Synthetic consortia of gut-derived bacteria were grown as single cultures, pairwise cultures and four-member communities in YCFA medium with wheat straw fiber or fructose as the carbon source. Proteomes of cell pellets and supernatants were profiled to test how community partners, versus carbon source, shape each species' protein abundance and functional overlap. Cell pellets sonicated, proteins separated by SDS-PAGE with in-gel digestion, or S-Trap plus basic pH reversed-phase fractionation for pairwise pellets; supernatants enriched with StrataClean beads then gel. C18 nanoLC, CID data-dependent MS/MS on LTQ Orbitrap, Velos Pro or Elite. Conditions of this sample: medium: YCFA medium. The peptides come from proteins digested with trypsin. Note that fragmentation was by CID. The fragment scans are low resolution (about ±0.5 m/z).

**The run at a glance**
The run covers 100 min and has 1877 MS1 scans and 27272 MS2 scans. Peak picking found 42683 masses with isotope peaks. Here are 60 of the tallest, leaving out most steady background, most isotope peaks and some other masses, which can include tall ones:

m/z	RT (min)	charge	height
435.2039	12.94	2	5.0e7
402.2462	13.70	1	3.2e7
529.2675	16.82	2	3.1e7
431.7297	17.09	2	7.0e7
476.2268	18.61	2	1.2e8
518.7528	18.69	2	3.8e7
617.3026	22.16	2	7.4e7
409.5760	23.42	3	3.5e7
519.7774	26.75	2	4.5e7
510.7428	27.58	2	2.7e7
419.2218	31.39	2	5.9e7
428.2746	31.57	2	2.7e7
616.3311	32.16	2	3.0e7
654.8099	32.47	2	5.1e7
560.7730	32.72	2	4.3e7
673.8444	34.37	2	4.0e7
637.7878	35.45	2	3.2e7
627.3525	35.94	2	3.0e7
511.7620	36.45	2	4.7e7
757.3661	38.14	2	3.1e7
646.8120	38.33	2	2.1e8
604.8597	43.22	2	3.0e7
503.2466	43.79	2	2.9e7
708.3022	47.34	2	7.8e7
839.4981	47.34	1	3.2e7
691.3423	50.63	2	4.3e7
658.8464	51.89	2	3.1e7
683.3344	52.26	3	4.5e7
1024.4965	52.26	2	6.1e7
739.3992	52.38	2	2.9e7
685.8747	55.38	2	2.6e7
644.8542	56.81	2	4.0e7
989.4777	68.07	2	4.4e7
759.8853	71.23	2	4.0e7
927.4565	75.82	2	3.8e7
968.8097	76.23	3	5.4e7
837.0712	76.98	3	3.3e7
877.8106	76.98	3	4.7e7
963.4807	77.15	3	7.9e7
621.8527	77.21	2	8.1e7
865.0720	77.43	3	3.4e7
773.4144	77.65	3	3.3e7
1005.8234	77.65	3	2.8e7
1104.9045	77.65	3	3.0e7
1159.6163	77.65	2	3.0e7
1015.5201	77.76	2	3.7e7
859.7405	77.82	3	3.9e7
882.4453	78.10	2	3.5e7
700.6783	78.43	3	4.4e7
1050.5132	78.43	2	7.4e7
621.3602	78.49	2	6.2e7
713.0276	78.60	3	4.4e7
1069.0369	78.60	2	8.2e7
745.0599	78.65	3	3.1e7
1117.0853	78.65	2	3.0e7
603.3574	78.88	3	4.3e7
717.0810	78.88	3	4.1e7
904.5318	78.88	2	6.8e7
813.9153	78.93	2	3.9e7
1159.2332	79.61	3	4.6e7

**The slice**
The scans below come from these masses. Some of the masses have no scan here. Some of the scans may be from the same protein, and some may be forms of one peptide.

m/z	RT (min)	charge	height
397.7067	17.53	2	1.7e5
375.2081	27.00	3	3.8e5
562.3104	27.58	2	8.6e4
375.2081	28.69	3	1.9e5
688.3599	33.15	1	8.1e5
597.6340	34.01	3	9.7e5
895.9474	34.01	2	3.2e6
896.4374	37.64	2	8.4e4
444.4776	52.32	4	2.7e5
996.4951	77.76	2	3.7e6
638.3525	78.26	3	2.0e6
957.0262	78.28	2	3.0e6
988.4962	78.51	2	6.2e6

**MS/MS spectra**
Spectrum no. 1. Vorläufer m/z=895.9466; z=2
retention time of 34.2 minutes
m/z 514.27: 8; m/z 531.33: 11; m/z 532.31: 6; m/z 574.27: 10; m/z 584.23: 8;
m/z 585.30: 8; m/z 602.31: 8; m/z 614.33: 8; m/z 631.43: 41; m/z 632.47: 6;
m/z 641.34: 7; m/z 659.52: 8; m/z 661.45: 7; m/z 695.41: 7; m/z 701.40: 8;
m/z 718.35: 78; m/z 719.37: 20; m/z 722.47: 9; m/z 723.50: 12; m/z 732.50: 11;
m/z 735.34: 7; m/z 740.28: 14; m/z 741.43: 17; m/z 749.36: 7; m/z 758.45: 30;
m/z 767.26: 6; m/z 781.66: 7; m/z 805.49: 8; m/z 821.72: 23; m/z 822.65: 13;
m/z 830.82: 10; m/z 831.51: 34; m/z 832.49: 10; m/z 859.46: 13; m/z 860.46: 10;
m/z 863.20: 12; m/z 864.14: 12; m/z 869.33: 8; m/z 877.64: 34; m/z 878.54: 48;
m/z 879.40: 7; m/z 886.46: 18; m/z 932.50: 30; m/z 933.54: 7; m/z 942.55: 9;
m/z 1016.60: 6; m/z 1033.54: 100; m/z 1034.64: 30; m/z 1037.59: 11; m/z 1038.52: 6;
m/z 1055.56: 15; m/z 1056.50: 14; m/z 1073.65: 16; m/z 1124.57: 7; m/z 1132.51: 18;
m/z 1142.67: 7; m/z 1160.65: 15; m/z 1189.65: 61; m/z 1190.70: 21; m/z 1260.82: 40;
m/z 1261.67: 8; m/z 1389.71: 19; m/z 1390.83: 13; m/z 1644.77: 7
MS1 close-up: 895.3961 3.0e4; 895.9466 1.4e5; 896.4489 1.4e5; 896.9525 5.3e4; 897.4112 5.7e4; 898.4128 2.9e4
Putative peptide: TSNVEAGVTTLSGGNQQK
Estimated confidence: 0.99
Other candidates: none in contention
Source protein: Putative multiple sugar transport system ATP-binding protein (SAMN02745229_01099, A0A1M5WP58, Butyrivibrio fibrisolvens)
Fragment ions: b5-NH3 514.27; b5 531.33; y5 574.27; b6-H2O 584.23; b6-NH3 585.30; b6 602.31; y6-NH3 614.33; y6 631.43; y6 13C 632.47; b7-H2O 641.34; b7 659.52; y14++ 695.41; y7-NH3 701.40; y7 718.35; y7 13C 719.37; b8-H2O 740.28; b8-NH3 741.43; b8 758.45; y8 831.51; y8 13C 832.49; b9 859.46; y9 932.50; y9 13C 933.54; b10-H2O 942.55; y10-NH3 1016.60; y10 1033.54; y10 13C 1034.64; b11-H2O 1055.56; b11 1073.65; y11 1132.51; b12-H2O 1142.67; b12 1160.65; y12 1189.65; y12 13C 1190.70; y13 1260.82; y13 13C 1261.67; y14 1389.71; y14 13C 1390.83; b17 1644.77

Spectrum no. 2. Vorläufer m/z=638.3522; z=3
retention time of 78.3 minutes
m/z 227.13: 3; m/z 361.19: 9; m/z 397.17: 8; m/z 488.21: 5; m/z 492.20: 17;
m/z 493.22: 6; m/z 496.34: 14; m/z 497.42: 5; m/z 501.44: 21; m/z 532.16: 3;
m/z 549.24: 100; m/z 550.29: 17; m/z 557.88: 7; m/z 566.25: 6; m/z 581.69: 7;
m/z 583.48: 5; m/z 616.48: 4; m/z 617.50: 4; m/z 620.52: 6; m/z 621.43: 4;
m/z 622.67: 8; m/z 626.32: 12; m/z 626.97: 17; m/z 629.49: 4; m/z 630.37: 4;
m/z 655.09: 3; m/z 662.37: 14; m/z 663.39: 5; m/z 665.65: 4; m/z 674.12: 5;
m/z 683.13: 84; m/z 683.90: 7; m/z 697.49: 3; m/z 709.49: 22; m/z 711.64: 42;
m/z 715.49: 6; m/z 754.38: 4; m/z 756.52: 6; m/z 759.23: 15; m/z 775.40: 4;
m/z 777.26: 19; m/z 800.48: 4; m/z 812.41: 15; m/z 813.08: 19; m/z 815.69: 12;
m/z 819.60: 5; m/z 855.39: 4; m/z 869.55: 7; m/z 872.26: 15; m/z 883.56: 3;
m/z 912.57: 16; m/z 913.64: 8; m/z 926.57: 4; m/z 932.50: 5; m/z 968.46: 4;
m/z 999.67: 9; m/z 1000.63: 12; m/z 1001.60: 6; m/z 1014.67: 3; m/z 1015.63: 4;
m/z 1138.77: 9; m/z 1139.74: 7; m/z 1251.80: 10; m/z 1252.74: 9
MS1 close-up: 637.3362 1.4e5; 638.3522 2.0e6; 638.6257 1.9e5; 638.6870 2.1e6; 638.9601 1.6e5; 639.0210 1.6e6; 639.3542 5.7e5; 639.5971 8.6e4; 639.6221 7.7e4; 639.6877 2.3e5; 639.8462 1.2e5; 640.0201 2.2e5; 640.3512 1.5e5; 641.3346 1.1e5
Putative peptide: AVILVSSELPELLGMADR
Estimated confidence: 0.99
Other candidates: none in contention
Source protein: Putative multiple sugar transport system ATP-binding protein (SAMN02745229_01099, A0A1M5WP58, Butyrivibrio fibrisolvens)
Fragment ions: y3 361.19; b4 397.17; y4 492.20; y4 13C 493.22; b5 496.34; b5 13C 497.42; y9++ 501.44; y5 549.24; y5 13C 550.29; y10++ 557.88; b6 583.48; b12-H2O++ 617.50; y11++ 622.67; b12++ 626.32; y6 662.37; y6 13C 663.39; b13++ 683.13; y13++ 709.49; b14++ 711.64; y14++ 759.23; y7 775.40; b15++ 777.26; b16++ 812.41; y15++ 815.69; y16++ 872.26; b9 912.57; b9 13C 913.64; b11 1138.77; b11 13C 1139.74; b12 1251.80; b12 13C 1252.74

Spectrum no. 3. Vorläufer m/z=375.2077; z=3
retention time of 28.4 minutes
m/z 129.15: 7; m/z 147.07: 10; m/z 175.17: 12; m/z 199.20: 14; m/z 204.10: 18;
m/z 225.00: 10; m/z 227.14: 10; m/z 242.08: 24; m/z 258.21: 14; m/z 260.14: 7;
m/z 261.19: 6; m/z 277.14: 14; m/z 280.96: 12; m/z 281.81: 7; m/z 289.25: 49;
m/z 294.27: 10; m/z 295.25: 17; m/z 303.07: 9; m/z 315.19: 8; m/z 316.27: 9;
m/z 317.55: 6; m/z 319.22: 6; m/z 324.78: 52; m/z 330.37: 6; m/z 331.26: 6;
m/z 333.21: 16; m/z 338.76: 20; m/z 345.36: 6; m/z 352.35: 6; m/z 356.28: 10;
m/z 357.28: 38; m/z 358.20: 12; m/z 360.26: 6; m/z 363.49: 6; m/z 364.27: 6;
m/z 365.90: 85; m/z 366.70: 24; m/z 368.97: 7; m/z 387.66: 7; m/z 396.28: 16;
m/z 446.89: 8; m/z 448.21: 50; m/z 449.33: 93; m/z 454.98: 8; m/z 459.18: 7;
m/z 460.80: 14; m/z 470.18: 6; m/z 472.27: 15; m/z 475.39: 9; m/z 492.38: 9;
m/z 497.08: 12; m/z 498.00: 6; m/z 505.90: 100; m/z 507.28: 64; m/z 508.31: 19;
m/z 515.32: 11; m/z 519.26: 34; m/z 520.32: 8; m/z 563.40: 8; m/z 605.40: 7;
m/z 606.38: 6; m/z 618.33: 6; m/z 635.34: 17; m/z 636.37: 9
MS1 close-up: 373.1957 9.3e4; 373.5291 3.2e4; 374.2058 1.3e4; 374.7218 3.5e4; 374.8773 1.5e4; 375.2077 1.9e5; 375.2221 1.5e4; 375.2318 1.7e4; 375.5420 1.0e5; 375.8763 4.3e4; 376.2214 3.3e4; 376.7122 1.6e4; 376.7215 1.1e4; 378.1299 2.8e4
Putative peptide: LIHQLADEGK
Estimated confidence: 0.99
Other candidates: none in contention
Source protein: Putative multiple sugar transport system ATP-binding protein (SAMN02745229_01099, A0A1M5WP58, Butyrivibrio fibrisolvens)
Fragment ions: y1-H2O 129.15; y1 147.07; a2 199.20; y2 204.10; b2 227.14; y5++ 260.14; b5++ 303.07; y3-H2O 315.19; y3 333.21; b6++ 338.76; b3 364.27; b7++ 396.28; y4 448.21; y8++ 449.33; b8++ 460.80; b4 492.38; y9++ 505.90; y5 519.26; y5 13C 520.32; b5 605.40

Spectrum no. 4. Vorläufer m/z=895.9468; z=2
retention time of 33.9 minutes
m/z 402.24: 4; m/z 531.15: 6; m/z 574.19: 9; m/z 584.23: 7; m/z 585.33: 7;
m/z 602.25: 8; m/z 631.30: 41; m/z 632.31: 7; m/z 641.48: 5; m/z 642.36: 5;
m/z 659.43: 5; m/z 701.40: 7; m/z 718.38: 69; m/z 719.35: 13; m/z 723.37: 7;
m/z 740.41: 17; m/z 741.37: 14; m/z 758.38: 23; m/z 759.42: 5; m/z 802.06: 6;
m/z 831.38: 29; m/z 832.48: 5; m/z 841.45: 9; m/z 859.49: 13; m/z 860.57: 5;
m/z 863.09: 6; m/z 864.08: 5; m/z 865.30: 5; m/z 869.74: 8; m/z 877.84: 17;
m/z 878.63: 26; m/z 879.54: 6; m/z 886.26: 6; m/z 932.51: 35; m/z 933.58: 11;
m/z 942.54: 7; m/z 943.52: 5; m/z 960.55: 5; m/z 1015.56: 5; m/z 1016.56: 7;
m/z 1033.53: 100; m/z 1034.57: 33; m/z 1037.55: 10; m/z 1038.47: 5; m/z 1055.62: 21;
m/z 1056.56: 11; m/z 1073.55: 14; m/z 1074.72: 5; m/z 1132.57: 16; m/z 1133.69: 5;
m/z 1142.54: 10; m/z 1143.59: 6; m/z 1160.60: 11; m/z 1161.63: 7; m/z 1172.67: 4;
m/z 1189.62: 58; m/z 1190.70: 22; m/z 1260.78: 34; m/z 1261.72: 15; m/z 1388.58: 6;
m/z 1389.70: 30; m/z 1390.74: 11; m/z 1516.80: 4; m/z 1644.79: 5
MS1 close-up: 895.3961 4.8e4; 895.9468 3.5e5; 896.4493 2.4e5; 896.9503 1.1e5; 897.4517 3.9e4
Same precursor as scan 1 and at about the same time. Recurring here: that scan's y7, y8, y9, y10, y11, y12, y13 and y14.
Putative peptide: TSNVEAGVTTLSGGNQQK
Estimated confidence: 0.99
Other candidates: none in contention
Source protein: Putative multiple sugar transport system ATP-binding protein (SAMN02745229_01099, A0A1M5WP58, Butyrivibrio fibrisolvens)
Fragment ions: b4 402.24; b5 531.15; y5 or a6 574.19; b6-H2O 584.23; b6 602.25; y6 631.30; y6 13C 632.31; b7 659.43; y7-NH3 701.40; y7 718.38; y7 13C 719.35; b8-H2O 740.41; b8 758.38; b8 13C 759.42; y16++ 802.06; y8 831.38; y8 13C 832.48; b9-H2O 841.45; b9 859.49; b9 13C 860.57; y9 932.51; y9 13C 933.58; b10-H2O 942.54; b10 960.55; y10-H2O 1015.56; y10-NH3 1016.56; y10 1033.53; y10 13C 1034.57; b11-H2O 1055.62; b11 1073.55; b11 13C 1074.72; y11 1132.57; y11 13C 1133.69; b12-H2O 1142.54; b12 1160.60; b12 13C 1161.63; y12-NH3 1172.67; y12 1189.62; y12 13C 1190.70; y13 1260.78; y13 13C 1261.72; b15 1388.58; y14 1389.70; y14 13C 1390.74; b16 1516.80; b17 1644.79

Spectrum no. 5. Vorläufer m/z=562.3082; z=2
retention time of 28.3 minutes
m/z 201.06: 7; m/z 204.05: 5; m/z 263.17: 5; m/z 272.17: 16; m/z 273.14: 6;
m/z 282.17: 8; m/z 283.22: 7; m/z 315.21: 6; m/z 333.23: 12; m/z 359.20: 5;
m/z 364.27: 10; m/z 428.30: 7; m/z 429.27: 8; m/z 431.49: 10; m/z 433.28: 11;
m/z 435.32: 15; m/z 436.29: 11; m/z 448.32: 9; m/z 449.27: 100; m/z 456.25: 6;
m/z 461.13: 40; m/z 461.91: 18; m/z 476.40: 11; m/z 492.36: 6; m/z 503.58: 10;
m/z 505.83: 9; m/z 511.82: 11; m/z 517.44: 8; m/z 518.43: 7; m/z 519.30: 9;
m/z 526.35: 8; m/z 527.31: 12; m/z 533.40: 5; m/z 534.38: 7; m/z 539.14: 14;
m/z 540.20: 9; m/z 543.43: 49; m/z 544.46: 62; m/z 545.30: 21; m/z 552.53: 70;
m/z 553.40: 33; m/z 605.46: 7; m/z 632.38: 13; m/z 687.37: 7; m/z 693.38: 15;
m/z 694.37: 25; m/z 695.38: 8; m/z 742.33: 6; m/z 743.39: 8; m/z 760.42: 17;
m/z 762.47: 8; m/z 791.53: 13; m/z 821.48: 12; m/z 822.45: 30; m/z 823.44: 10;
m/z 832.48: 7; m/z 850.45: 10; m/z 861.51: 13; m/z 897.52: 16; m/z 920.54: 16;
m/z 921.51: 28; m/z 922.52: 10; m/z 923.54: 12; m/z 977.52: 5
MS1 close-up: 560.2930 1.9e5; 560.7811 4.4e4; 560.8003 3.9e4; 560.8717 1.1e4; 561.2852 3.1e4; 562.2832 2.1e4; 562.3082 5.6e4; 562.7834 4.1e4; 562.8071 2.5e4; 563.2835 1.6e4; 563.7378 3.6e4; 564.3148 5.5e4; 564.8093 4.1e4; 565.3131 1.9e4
The same neutral mass as scan 3, at another charge and at about the same time. Recurring here: scan 3's b5, b8++, y2, y3, y4, y5, y8++ and y9++.
Putative peptide: LIHQLADEGK
Estimated confidence: 0.99
Other candidates: none in contention
Source protein: Putative multiple sugar transport system ATP-binding protein (SAMN02745229_01099, A0A1M5WP58, Butyrivibrio fibrisolvens)
Fragment ions: y2 204.05; y3-H2O 315.21; y3 333.23; b3 364.27; y4 448.32; y8++ 449.27; b8++ 461.13; b4 492.36; y9++ 505.83; y5 519.30; b5 605.46; y6 632.38; y7-H2O 742.33; y7-NH3 743.39; y7 760.42; b7 791.53; y8 897.52; b8 920.54; b9 977.52

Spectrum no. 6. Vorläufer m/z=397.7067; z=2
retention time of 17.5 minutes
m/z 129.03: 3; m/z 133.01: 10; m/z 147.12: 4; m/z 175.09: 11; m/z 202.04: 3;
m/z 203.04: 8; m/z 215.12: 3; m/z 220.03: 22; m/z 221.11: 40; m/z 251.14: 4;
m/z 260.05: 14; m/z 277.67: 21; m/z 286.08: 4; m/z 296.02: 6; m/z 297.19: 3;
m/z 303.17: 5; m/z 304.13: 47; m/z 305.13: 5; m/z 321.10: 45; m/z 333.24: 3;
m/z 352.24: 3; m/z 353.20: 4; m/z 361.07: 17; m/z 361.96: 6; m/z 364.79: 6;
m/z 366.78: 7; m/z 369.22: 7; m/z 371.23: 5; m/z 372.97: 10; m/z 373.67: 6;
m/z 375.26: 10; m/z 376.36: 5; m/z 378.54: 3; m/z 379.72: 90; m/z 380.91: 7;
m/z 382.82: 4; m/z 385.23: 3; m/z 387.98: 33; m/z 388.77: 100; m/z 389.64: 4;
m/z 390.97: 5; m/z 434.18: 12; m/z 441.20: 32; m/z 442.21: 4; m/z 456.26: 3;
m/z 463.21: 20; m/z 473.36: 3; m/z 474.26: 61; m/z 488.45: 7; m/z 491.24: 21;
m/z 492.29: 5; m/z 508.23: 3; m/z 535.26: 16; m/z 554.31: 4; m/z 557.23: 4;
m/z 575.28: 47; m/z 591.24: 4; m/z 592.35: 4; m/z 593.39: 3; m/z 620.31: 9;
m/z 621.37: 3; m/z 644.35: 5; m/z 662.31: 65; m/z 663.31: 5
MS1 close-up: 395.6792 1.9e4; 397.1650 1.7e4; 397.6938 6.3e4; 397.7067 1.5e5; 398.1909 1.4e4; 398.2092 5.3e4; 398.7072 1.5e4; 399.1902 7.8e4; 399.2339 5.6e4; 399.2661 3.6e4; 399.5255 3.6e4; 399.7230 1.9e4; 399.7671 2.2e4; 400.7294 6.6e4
Putative peptide: KMTITSN
Estimated confidence: 0.99
Other candidates: none in contention
Source protein: Putative multiple sugar transport system ATP-binding protein (SAMN02745229_01099, A0A1M5WP58, Butyrivibrio fibrisolvens)
Fragment ions: y1 133.01; y2-H2O 202.04; y2-NH3 203.04; y2 220.03; b2 260.05; y3 321.10; a3 333.24; b3 361.07; prec-H2O++ 388.77; y4 434.18; b4-H2O 456.26; b4 474.26; y5 535.26; b5-H2O 557.23; b5 575.28; b6-H2O 644.35; b6 662.31; b6 13C 663.31

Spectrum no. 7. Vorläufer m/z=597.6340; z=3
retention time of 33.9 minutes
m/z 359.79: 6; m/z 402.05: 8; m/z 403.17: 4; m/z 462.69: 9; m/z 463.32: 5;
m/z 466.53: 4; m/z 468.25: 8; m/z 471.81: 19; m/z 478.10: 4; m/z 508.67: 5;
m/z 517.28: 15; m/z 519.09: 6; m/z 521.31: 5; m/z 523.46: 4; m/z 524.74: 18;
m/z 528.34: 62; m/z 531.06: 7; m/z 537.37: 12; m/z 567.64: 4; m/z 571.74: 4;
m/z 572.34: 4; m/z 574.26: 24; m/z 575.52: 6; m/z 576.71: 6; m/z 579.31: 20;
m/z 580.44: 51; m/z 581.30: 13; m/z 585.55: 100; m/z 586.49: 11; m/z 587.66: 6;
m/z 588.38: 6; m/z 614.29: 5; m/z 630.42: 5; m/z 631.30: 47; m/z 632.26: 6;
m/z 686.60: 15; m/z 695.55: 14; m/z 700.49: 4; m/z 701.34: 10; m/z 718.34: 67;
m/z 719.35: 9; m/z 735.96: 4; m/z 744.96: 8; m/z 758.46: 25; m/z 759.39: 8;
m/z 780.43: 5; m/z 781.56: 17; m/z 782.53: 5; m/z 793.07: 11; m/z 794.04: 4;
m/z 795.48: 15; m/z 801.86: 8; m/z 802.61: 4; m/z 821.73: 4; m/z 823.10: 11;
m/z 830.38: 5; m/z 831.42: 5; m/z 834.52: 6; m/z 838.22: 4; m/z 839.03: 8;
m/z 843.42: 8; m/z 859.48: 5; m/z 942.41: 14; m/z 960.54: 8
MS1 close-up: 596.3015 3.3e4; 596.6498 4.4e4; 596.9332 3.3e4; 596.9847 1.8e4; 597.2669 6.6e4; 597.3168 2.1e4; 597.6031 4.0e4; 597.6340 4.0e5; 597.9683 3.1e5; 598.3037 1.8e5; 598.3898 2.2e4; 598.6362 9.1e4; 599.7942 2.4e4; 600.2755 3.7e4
The same neutral mass as scan 4, in a different charge state and at about the same time. The peaks in common include scan 4's b8, b9, b10, y6, y7, y8 and y16++.
Putative peptide: TSNVEAGVTTLSGGNQQK
Estimated confidence: 0.99
Other candidates: none in contention
Source protein: Putative multiple sugar transport system ATP-binding protein (SAMN02745229_01099, A0A1M5WP58, Butyrivibrio fibrisolvens)
Fragment ions: b10-H2O++ 471.81; y4 517.28; b11-H2O++ 528.34; b11++ 537.37; y5 574.26; b12++ 580.44; y6-NH3 614.29; y6 631.30; y6 13C 632.26; y14++ 695.55; y7-NH3 701.34; y7 718.34; y7 13C 719.35; y15++ 744.96; b8 758.46; b8 13C 759.39; y16-H2O++ 793.07; y16++ 801.86; b17++ 823.10; y8 831.42; b9 859.48; b10-H2O 942.41; b10 960.54

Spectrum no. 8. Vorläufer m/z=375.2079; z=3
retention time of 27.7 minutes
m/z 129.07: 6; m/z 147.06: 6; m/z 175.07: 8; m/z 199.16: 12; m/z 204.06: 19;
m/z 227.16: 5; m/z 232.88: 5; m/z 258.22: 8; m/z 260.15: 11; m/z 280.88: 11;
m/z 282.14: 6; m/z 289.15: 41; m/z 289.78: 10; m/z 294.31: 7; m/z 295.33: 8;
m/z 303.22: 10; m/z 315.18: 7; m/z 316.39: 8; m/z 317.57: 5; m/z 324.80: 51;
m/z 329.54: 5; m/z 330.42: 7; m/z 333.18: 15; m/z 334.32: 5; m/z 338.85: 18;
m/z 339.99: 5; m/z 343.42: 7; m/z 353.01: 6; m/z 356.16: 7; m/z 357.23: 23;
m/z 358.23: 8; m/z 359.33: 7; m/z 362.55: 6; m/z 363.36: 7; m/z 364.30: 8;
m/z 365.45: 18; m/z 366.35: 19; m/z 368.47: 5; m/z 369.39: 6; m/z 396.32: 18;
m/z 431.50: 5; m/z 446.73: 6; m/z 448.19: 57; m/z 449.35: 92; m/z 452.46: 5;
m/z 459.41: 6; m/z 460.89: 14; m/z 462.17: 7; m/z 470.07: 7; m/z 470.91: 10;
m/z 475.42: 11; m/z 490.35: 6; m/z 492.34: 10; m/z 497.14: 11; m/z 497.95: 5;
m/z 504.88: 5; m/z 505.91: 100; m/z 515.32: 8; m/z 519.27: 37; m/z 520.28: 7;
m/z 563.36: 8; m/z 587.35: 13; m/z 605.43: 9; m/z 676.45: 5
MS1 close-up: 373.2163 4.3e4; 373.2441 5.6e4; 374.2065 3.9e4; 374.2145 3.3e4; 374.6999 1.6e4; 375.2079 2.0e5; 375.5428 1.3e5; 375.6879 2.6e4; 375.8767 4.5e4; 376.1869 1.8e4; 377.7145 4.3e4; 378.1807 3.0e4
Same neutral mass as scan 5, in a different charge state. The peaks in common include that scan's b5, b8++, y2, y3, y4, y5, y8++ and y9++.
Putative peptide: LIHQLADEGK
Estimated confidence: 0.99
Other candidates: none in contention
Source protein: Putative multiple sugar transport system ATP-binding protein (SAMN02745229_01099, A0A1M5WP58, Butyrivibrio fibrisolvens)
Fragment ions: y1-H2O 129.07; y1 147.06; a2 199.16; y2 204.06; b2 227.16; y5++ 260.15; b5++ 303.22; y3-H2O 315.18; y3 333.18; b6++ 338.85; b3 364.30; b7++ 396.32; y4 448.19; y8++ 449.35; b8++ 460.89; b4 492.34; y9++ 505.91; y5 519.27; y5 13C 520.28; b5-H2O 587.35; b5 605.43; b6 676.45

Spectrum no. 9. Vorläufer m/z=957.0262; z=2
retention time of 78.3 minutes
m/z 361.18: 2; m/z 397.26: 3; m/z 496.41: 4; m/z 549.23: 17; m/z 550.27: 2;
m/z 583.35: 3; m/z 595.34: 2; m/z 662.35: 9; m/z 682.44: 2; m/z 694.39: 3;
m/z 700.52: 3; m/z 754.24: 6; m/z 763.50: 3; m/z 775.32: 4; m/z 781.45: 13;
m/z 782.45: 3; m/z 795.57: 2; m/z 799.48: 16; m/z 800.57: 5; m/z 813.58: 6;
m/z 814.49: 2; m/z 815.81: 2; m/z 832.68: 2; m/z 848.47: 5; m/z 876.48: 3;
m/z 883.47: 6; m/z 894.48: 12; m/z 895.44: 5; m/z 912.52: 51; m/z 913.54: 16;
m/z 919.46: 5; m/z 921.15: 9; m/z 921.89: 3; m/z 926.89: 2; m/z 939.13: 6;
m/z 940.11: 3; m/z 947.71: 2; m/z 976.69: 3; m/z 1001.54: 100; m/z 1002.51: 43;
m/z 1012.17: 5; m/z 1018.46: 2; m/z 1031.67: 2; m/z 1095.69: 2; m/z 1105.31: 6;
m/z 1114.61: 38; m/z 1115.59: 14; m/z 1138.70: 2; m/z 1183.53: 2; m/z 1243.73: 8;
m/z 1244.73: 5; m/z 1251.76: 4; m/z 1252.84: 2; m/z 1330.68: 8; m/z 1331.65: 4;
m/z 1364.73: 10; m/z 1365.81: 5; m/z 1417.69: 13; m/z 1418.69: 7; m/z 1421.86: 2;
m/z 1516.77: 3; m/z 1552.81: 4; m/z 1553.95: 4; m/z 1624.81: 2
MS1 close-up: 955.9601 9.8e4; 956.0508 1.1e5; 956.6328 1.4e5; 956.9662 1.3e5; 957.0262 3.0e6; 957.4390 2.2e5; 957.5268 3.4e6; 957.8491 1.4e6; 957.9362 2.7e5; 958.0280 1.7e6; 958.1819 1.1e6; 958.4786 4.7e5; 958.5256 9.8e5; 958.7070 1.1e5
Same neutral mass as scan 2, at another charge and at about the same time. Recurring here: that scan's b6, b9, b11, b12, y3, y5, y6 and y7.
Putative peptide: AVILVSSELPELLGMADR
Estimated confidence: 0.99
Other candidates: none in contention
Source protein: Putative multiple sugar transport system ATP-binding protein (SAMN02745229_01099, A0A1M5WP58, Butyrivibrio fibrisolvens)
Fragment ions: y3 361.18; b4 397.26; b5 496.41; y5 549.23; y5 13C 550.27; b6 583.35; y6 662.35; y7 775.32; b8-H2O 781.45; b8 799.48; b8 13C 800.57; b9-H2O 894.48; b9-H2O 13C 895.44; b9 912.52; b9 13C 913.54; y9 1001.54; y9 13C 1002.51; y10 1114.61; y10 13C 1115.59; b11 1138.70; y11 1243.73; y11 13C 1244.73; b12 1251.76; b12 13C 1252.84; y12 1330.68; y12 13C 1331.65; b13 1364.73; b13 13C 1365.81; y13 1417.69; y13 13C 1418.69; b14 1421.86; y14 1516.77; b15 1552.81; b15 13C 1553.95

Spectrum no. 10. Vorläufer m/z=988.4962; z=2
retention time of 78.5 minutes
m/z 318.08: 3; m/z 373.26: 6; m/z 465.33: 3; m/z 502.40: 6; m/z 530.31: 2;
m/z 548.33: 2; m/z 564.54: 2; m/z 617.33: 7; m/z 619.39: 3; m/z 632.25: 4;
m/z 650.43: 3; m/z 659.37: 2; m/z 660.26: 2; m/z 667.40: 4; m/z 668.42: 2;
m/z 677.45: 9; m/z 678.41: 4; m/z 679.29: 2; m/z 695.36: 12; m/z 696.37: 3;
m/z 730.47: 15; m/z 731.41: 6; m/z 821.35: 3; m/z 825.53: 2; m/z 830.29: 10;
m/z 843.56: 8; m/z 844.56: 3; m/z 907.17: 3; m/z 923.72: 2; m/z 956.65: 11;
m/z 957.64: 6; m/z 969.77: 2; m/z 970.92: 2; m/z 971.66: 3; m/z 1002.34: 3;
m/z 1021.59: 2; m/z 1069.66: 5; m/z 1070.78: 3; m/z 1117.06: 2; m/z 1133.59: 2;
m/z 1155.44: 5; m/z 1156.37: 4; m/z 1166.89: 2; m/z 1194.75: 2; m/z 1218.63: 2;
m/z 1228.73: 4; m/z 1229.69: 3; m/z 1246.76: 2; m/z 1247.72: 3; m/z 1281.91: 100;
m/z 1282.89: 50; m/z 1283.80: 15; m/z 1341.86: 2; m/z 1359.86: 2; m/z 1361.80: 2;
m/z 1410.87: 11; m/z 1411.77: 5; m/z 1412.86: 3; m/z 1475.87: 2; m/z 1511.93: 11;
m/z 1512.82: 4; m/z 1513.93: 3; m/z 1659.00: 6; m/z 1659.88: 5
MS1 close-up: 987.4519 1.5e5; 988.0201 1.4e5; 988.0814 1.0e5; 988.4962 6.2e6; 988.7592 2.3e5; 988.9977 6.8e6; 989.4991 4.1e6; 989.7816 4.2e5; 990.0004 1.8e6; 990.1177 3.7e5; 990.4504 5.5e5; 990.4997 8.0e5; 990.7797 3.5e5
Putative peptide: WMFTEPDILILDEPTR
Estimated confidence: 0.99
Other candidates: none in contention
Source protein: Putative multiple sugar transport system ATP-binding protein (SAMN02745229_01099, A0A1M5WP58, Butyrivibrio fibrisolvens)
Fragment ions: y3 373.26; b3 465.33; y4 502.40; b4-H2O 548.33; y5 617.33; a5 667.40; b5-H2O 677.45; b5 695.36; b5 13C 696.37; y6 730.47; y6 13C 731.41; y7-H2O 825.53; y14++ 830.29; y7 843.56; y7 13C 844.56; y8 956.65; y8 13C 957.64; y9 1069.66; y9 13C 1070.78; b9 1133.59; b10-H2O 1228.73; b10-H2O 13C 1229.69; b10 1246.76; y11 1281.91; y11 13C 1282.89; b11-H2O 1341.86; b11 1359.86; y12 1410.87; y12 13C 1411.77; y13 1511.93; y13 13C 1512.82; y14 1659.00; y14 13C 1659.88

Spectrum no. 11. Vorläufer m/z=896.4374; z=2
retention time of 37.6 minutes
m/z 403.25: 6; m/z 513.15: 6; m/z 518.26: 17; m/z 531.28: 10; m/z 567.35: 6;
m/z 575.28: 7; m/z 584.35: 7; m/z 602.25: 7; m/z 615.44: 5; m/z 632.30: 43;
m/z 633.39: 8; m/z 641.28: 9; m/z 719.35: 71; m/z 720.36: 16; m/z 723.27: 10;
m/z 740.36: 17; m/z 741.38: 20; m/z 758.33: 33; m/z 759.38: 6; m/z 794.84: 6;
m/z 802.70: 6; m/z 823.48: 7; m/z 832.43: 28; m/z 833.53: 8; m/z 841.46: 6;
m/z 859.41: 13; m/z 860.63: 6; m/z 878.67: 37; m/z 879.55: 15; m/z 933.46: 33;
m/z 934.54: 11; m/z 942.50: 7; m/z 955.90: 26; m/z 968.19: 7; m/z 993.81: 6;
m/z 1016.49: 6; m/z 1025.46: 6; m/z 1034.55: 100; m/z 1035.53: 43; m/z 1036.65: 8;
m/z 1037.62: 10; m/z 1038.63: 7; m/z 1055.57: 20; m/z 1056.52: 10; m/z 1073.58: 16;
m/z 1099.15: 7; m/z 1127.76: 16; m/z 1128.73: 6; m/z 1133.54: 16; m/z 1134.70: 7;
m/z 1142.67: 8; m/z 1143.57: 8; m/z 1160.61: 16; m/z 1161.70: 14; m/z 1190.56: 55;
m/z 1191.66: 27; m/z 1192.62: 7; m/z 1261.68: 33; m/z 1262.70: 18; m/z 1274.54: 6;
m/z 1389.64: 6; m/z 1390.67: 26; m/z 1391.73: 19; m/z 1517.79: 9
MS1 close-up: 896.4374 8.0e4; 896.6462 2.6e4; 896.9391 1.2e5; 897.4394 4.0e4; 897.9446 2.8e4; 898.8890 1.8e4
Against scan 4, the neutral mass is about 0.98 Da heavier. Shared peaks include scan 4's b5, b6, b8, b9, b11 and b12.
Putative peptide: TSNVEAGVTTLSGGN[Deamidated]QQK
Estimated confidence: 0.95
Other candidates: none in contention
Source protein: Putative multiple sugar transport system ATP-binding protein (SAMN02745229_01099, A0A1M5WP58, Butyrivibrio fibrisolvens)
Fragment ions: y3 403.25; b5-H2O 513.15; y4 518.26; b5 531.28; y11++ 567.35; y5 575.28; b6-H2O 584.35; b6 602.25; y6 632.30; y6 13C 633.39; b7-H2O 641.28; y7 719.35; y7 13C 720.36; b8-H2O 740.36; b8-NH3 741.38; b8 758.33; b8 13C 759.38; y8 832.43; y8 13C 833.53; b9-H2O 841.46; b9 859.41; y9 933.46; y9 13C 934.54; b10-H2O 942.50; y10-H2O 1016.49; y10 1034.55; y10 13C 1035.53; b11-H2O 1055.57; b11 1073.58; y11 1133.54; y11 13C 1134.70; b12-H2O 1142.67; b12-NH3 1143.57; b12 1160.61; b12 13C 1161.70; y12 1190.56; y12 13C 1191.66; y13 1261.68; y13 13C 1262.70; b14 1274.54; b15 1389.64; y14 1390.67; y14 13C 1391.73; b16 1517.79

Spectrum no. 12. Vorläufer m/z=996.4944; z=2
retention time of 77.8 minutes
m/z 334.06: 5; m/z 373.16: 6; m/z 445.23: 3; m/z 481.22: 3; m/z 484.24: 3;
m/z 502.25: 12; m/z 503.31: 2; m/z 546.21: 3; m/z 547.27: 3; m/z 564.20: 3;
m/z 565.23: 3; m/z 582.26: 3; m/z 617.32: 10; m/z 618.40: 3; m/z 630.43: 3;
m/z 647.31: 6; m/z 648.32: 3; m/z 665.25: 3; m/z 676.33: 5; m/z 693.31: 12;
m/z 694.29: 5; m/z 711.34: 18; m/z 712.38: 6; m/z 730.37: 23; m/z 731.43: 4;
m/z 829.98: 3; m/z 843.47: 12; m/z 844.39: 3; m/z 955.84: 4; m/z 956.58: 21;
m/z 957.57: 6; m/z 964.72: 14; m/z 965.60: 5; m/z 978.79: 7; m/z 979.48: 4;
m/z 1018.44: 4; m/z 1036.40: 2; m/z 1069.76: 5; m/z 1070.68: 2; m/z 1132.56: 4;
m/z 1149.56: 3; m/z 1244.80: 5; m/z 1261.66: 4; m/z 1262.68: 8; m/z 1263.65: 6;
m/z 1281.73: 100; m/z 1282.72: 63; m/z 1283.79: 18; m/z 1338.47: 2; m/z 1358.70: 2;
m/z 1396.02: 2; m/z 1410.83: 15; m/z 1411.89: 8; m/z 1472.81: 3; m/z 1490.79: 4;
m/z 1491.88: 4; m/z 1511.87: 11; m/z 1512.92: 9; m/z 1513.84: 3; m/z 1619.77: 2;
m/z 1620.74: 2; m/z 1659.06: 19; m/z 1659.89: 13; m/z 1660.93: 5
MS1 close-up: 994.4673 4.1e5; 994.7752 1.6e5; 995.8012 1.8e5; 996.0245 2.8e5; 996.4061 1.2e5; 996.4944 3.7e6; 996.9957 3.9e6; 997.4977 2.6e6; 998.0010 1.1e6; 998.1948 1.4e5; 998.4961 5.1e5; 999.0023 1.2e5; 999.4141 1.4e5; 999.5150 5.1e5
Compared with scan 10, the neutral mass is about 16.00 Da heavier. The peaks in common include that scan's y7, y8, y9, y11, y12, y13, y14 and y14++. Moved by the same mass: that scan's b3 to 481.22, b5 to 711.34, b9 to 1149.56, b10 to 1262.68.
Putative peptide: WM[Oxidation]FTEPDILILDEPTR
Estimated confidence: 0.98
Other candidates: none in contention
Source protein: Putative multiple sugar transport system ATP-binding protein (SAMN02745229_01099, A0A1M5WP58, Butyrivibrio fibrisolvens)
Fragment ions: b2 334.06; y3 373.16; b3 481.22; y4-H2O 484.24; y4 502.25; y4 13C 503.31; b4-H2O 564.20; b4-NH3 565.23; b4 582.26; y5 617.32; y5 13C 618.40; b5-H2O 693.31; b5 711.34; y6 730.37; y6 13C 731.43; y14++ 829.98; y7 843.47; y7 13C 844.39; y8 956.58; y8 13C 957.57; b8-H2O 1018.44; b8 1036.40; y9 1069.76; y9 13C 1070.68; b9-NH3 1132.56; b9 1149.56; b10 1262.68; y11 1281.73; y11 13C 1282.72; y12 1410.83; y12 13C 1411.89; b12-H2O 1472.81; b12 1490.79; b12 13C 1491.88; y13 1511.87; y13 13C 1512.92; b13 1619.77; b13 13C 1620.74; y14 1659.06; y14 13C 1659.89

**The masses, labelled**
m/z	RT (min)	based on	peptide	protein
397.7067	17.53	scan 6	KMTITSN	Putative multiple sugar transport system ATP-binding protein (A0A1M5WP58)
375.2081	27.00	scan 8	LIHQLADEGK	Putative multiple sugar transport system ATP-binding protein (A0A1M5WP58)
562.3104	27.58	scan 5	LIHQLADEGK	Putative multiple sugar transport system ATP-binding protein (A0A1M5WP58)
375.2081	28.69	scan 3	LIHQLADEGK	Putative multiple sugar transport system ATP-binding protein (A0A1M5WP58)
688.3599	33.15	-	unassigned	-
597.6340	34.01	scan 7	TSNVEAGVTTLSGGNQQK	Putative multiple sugar transport system ATP-binding protein (A0A1M5WP58)
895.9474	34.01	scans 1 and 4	TSNVEAGVTTLSGGNQQK	Putative multiple sugar transport system ATP-binding protein (A0A1M5WP58)
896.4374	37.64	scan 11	TSNVEAGVTTLSGGN[Deamidated]QQK	Putative multiple sugar transport system ATP-binding protein (A0A1M5WP58)
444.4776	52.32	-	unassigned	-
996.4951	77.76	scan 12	WM[Oxidation]FTEPDILILDEPTR	Putative multiple sugar transport system ATP-binding protein (A0A1M5WP58)
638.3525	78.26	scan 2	AVILVSSELPELLGMADR	Putative multiple sugar transport system ATP-binding protein (A0A1M5WP58)
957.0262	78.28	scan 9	AVILVSSELPELLGMADR	Putative multiple sugar transport system ATP-binding protein (A0A1M5WP58)
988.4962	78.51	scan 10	WMFTEPDILILDEPTR	Putative multiple sugar transport system ATP-binding protein (A0A1M5WP58)

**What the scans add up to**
- Scans 1, 2, 3, 4, 5, 6, 7, 8, 9, 10, 11 and 12: 5 peptides of Putative multiple sugar transport system ATP-binding protein (SAMN02745229_01099, A0A1M5WP58, Butyrivibrio fibrisolvens). These scans cover residues 401-418, 424-439, 452-479 and 505-511 of its 511 residues.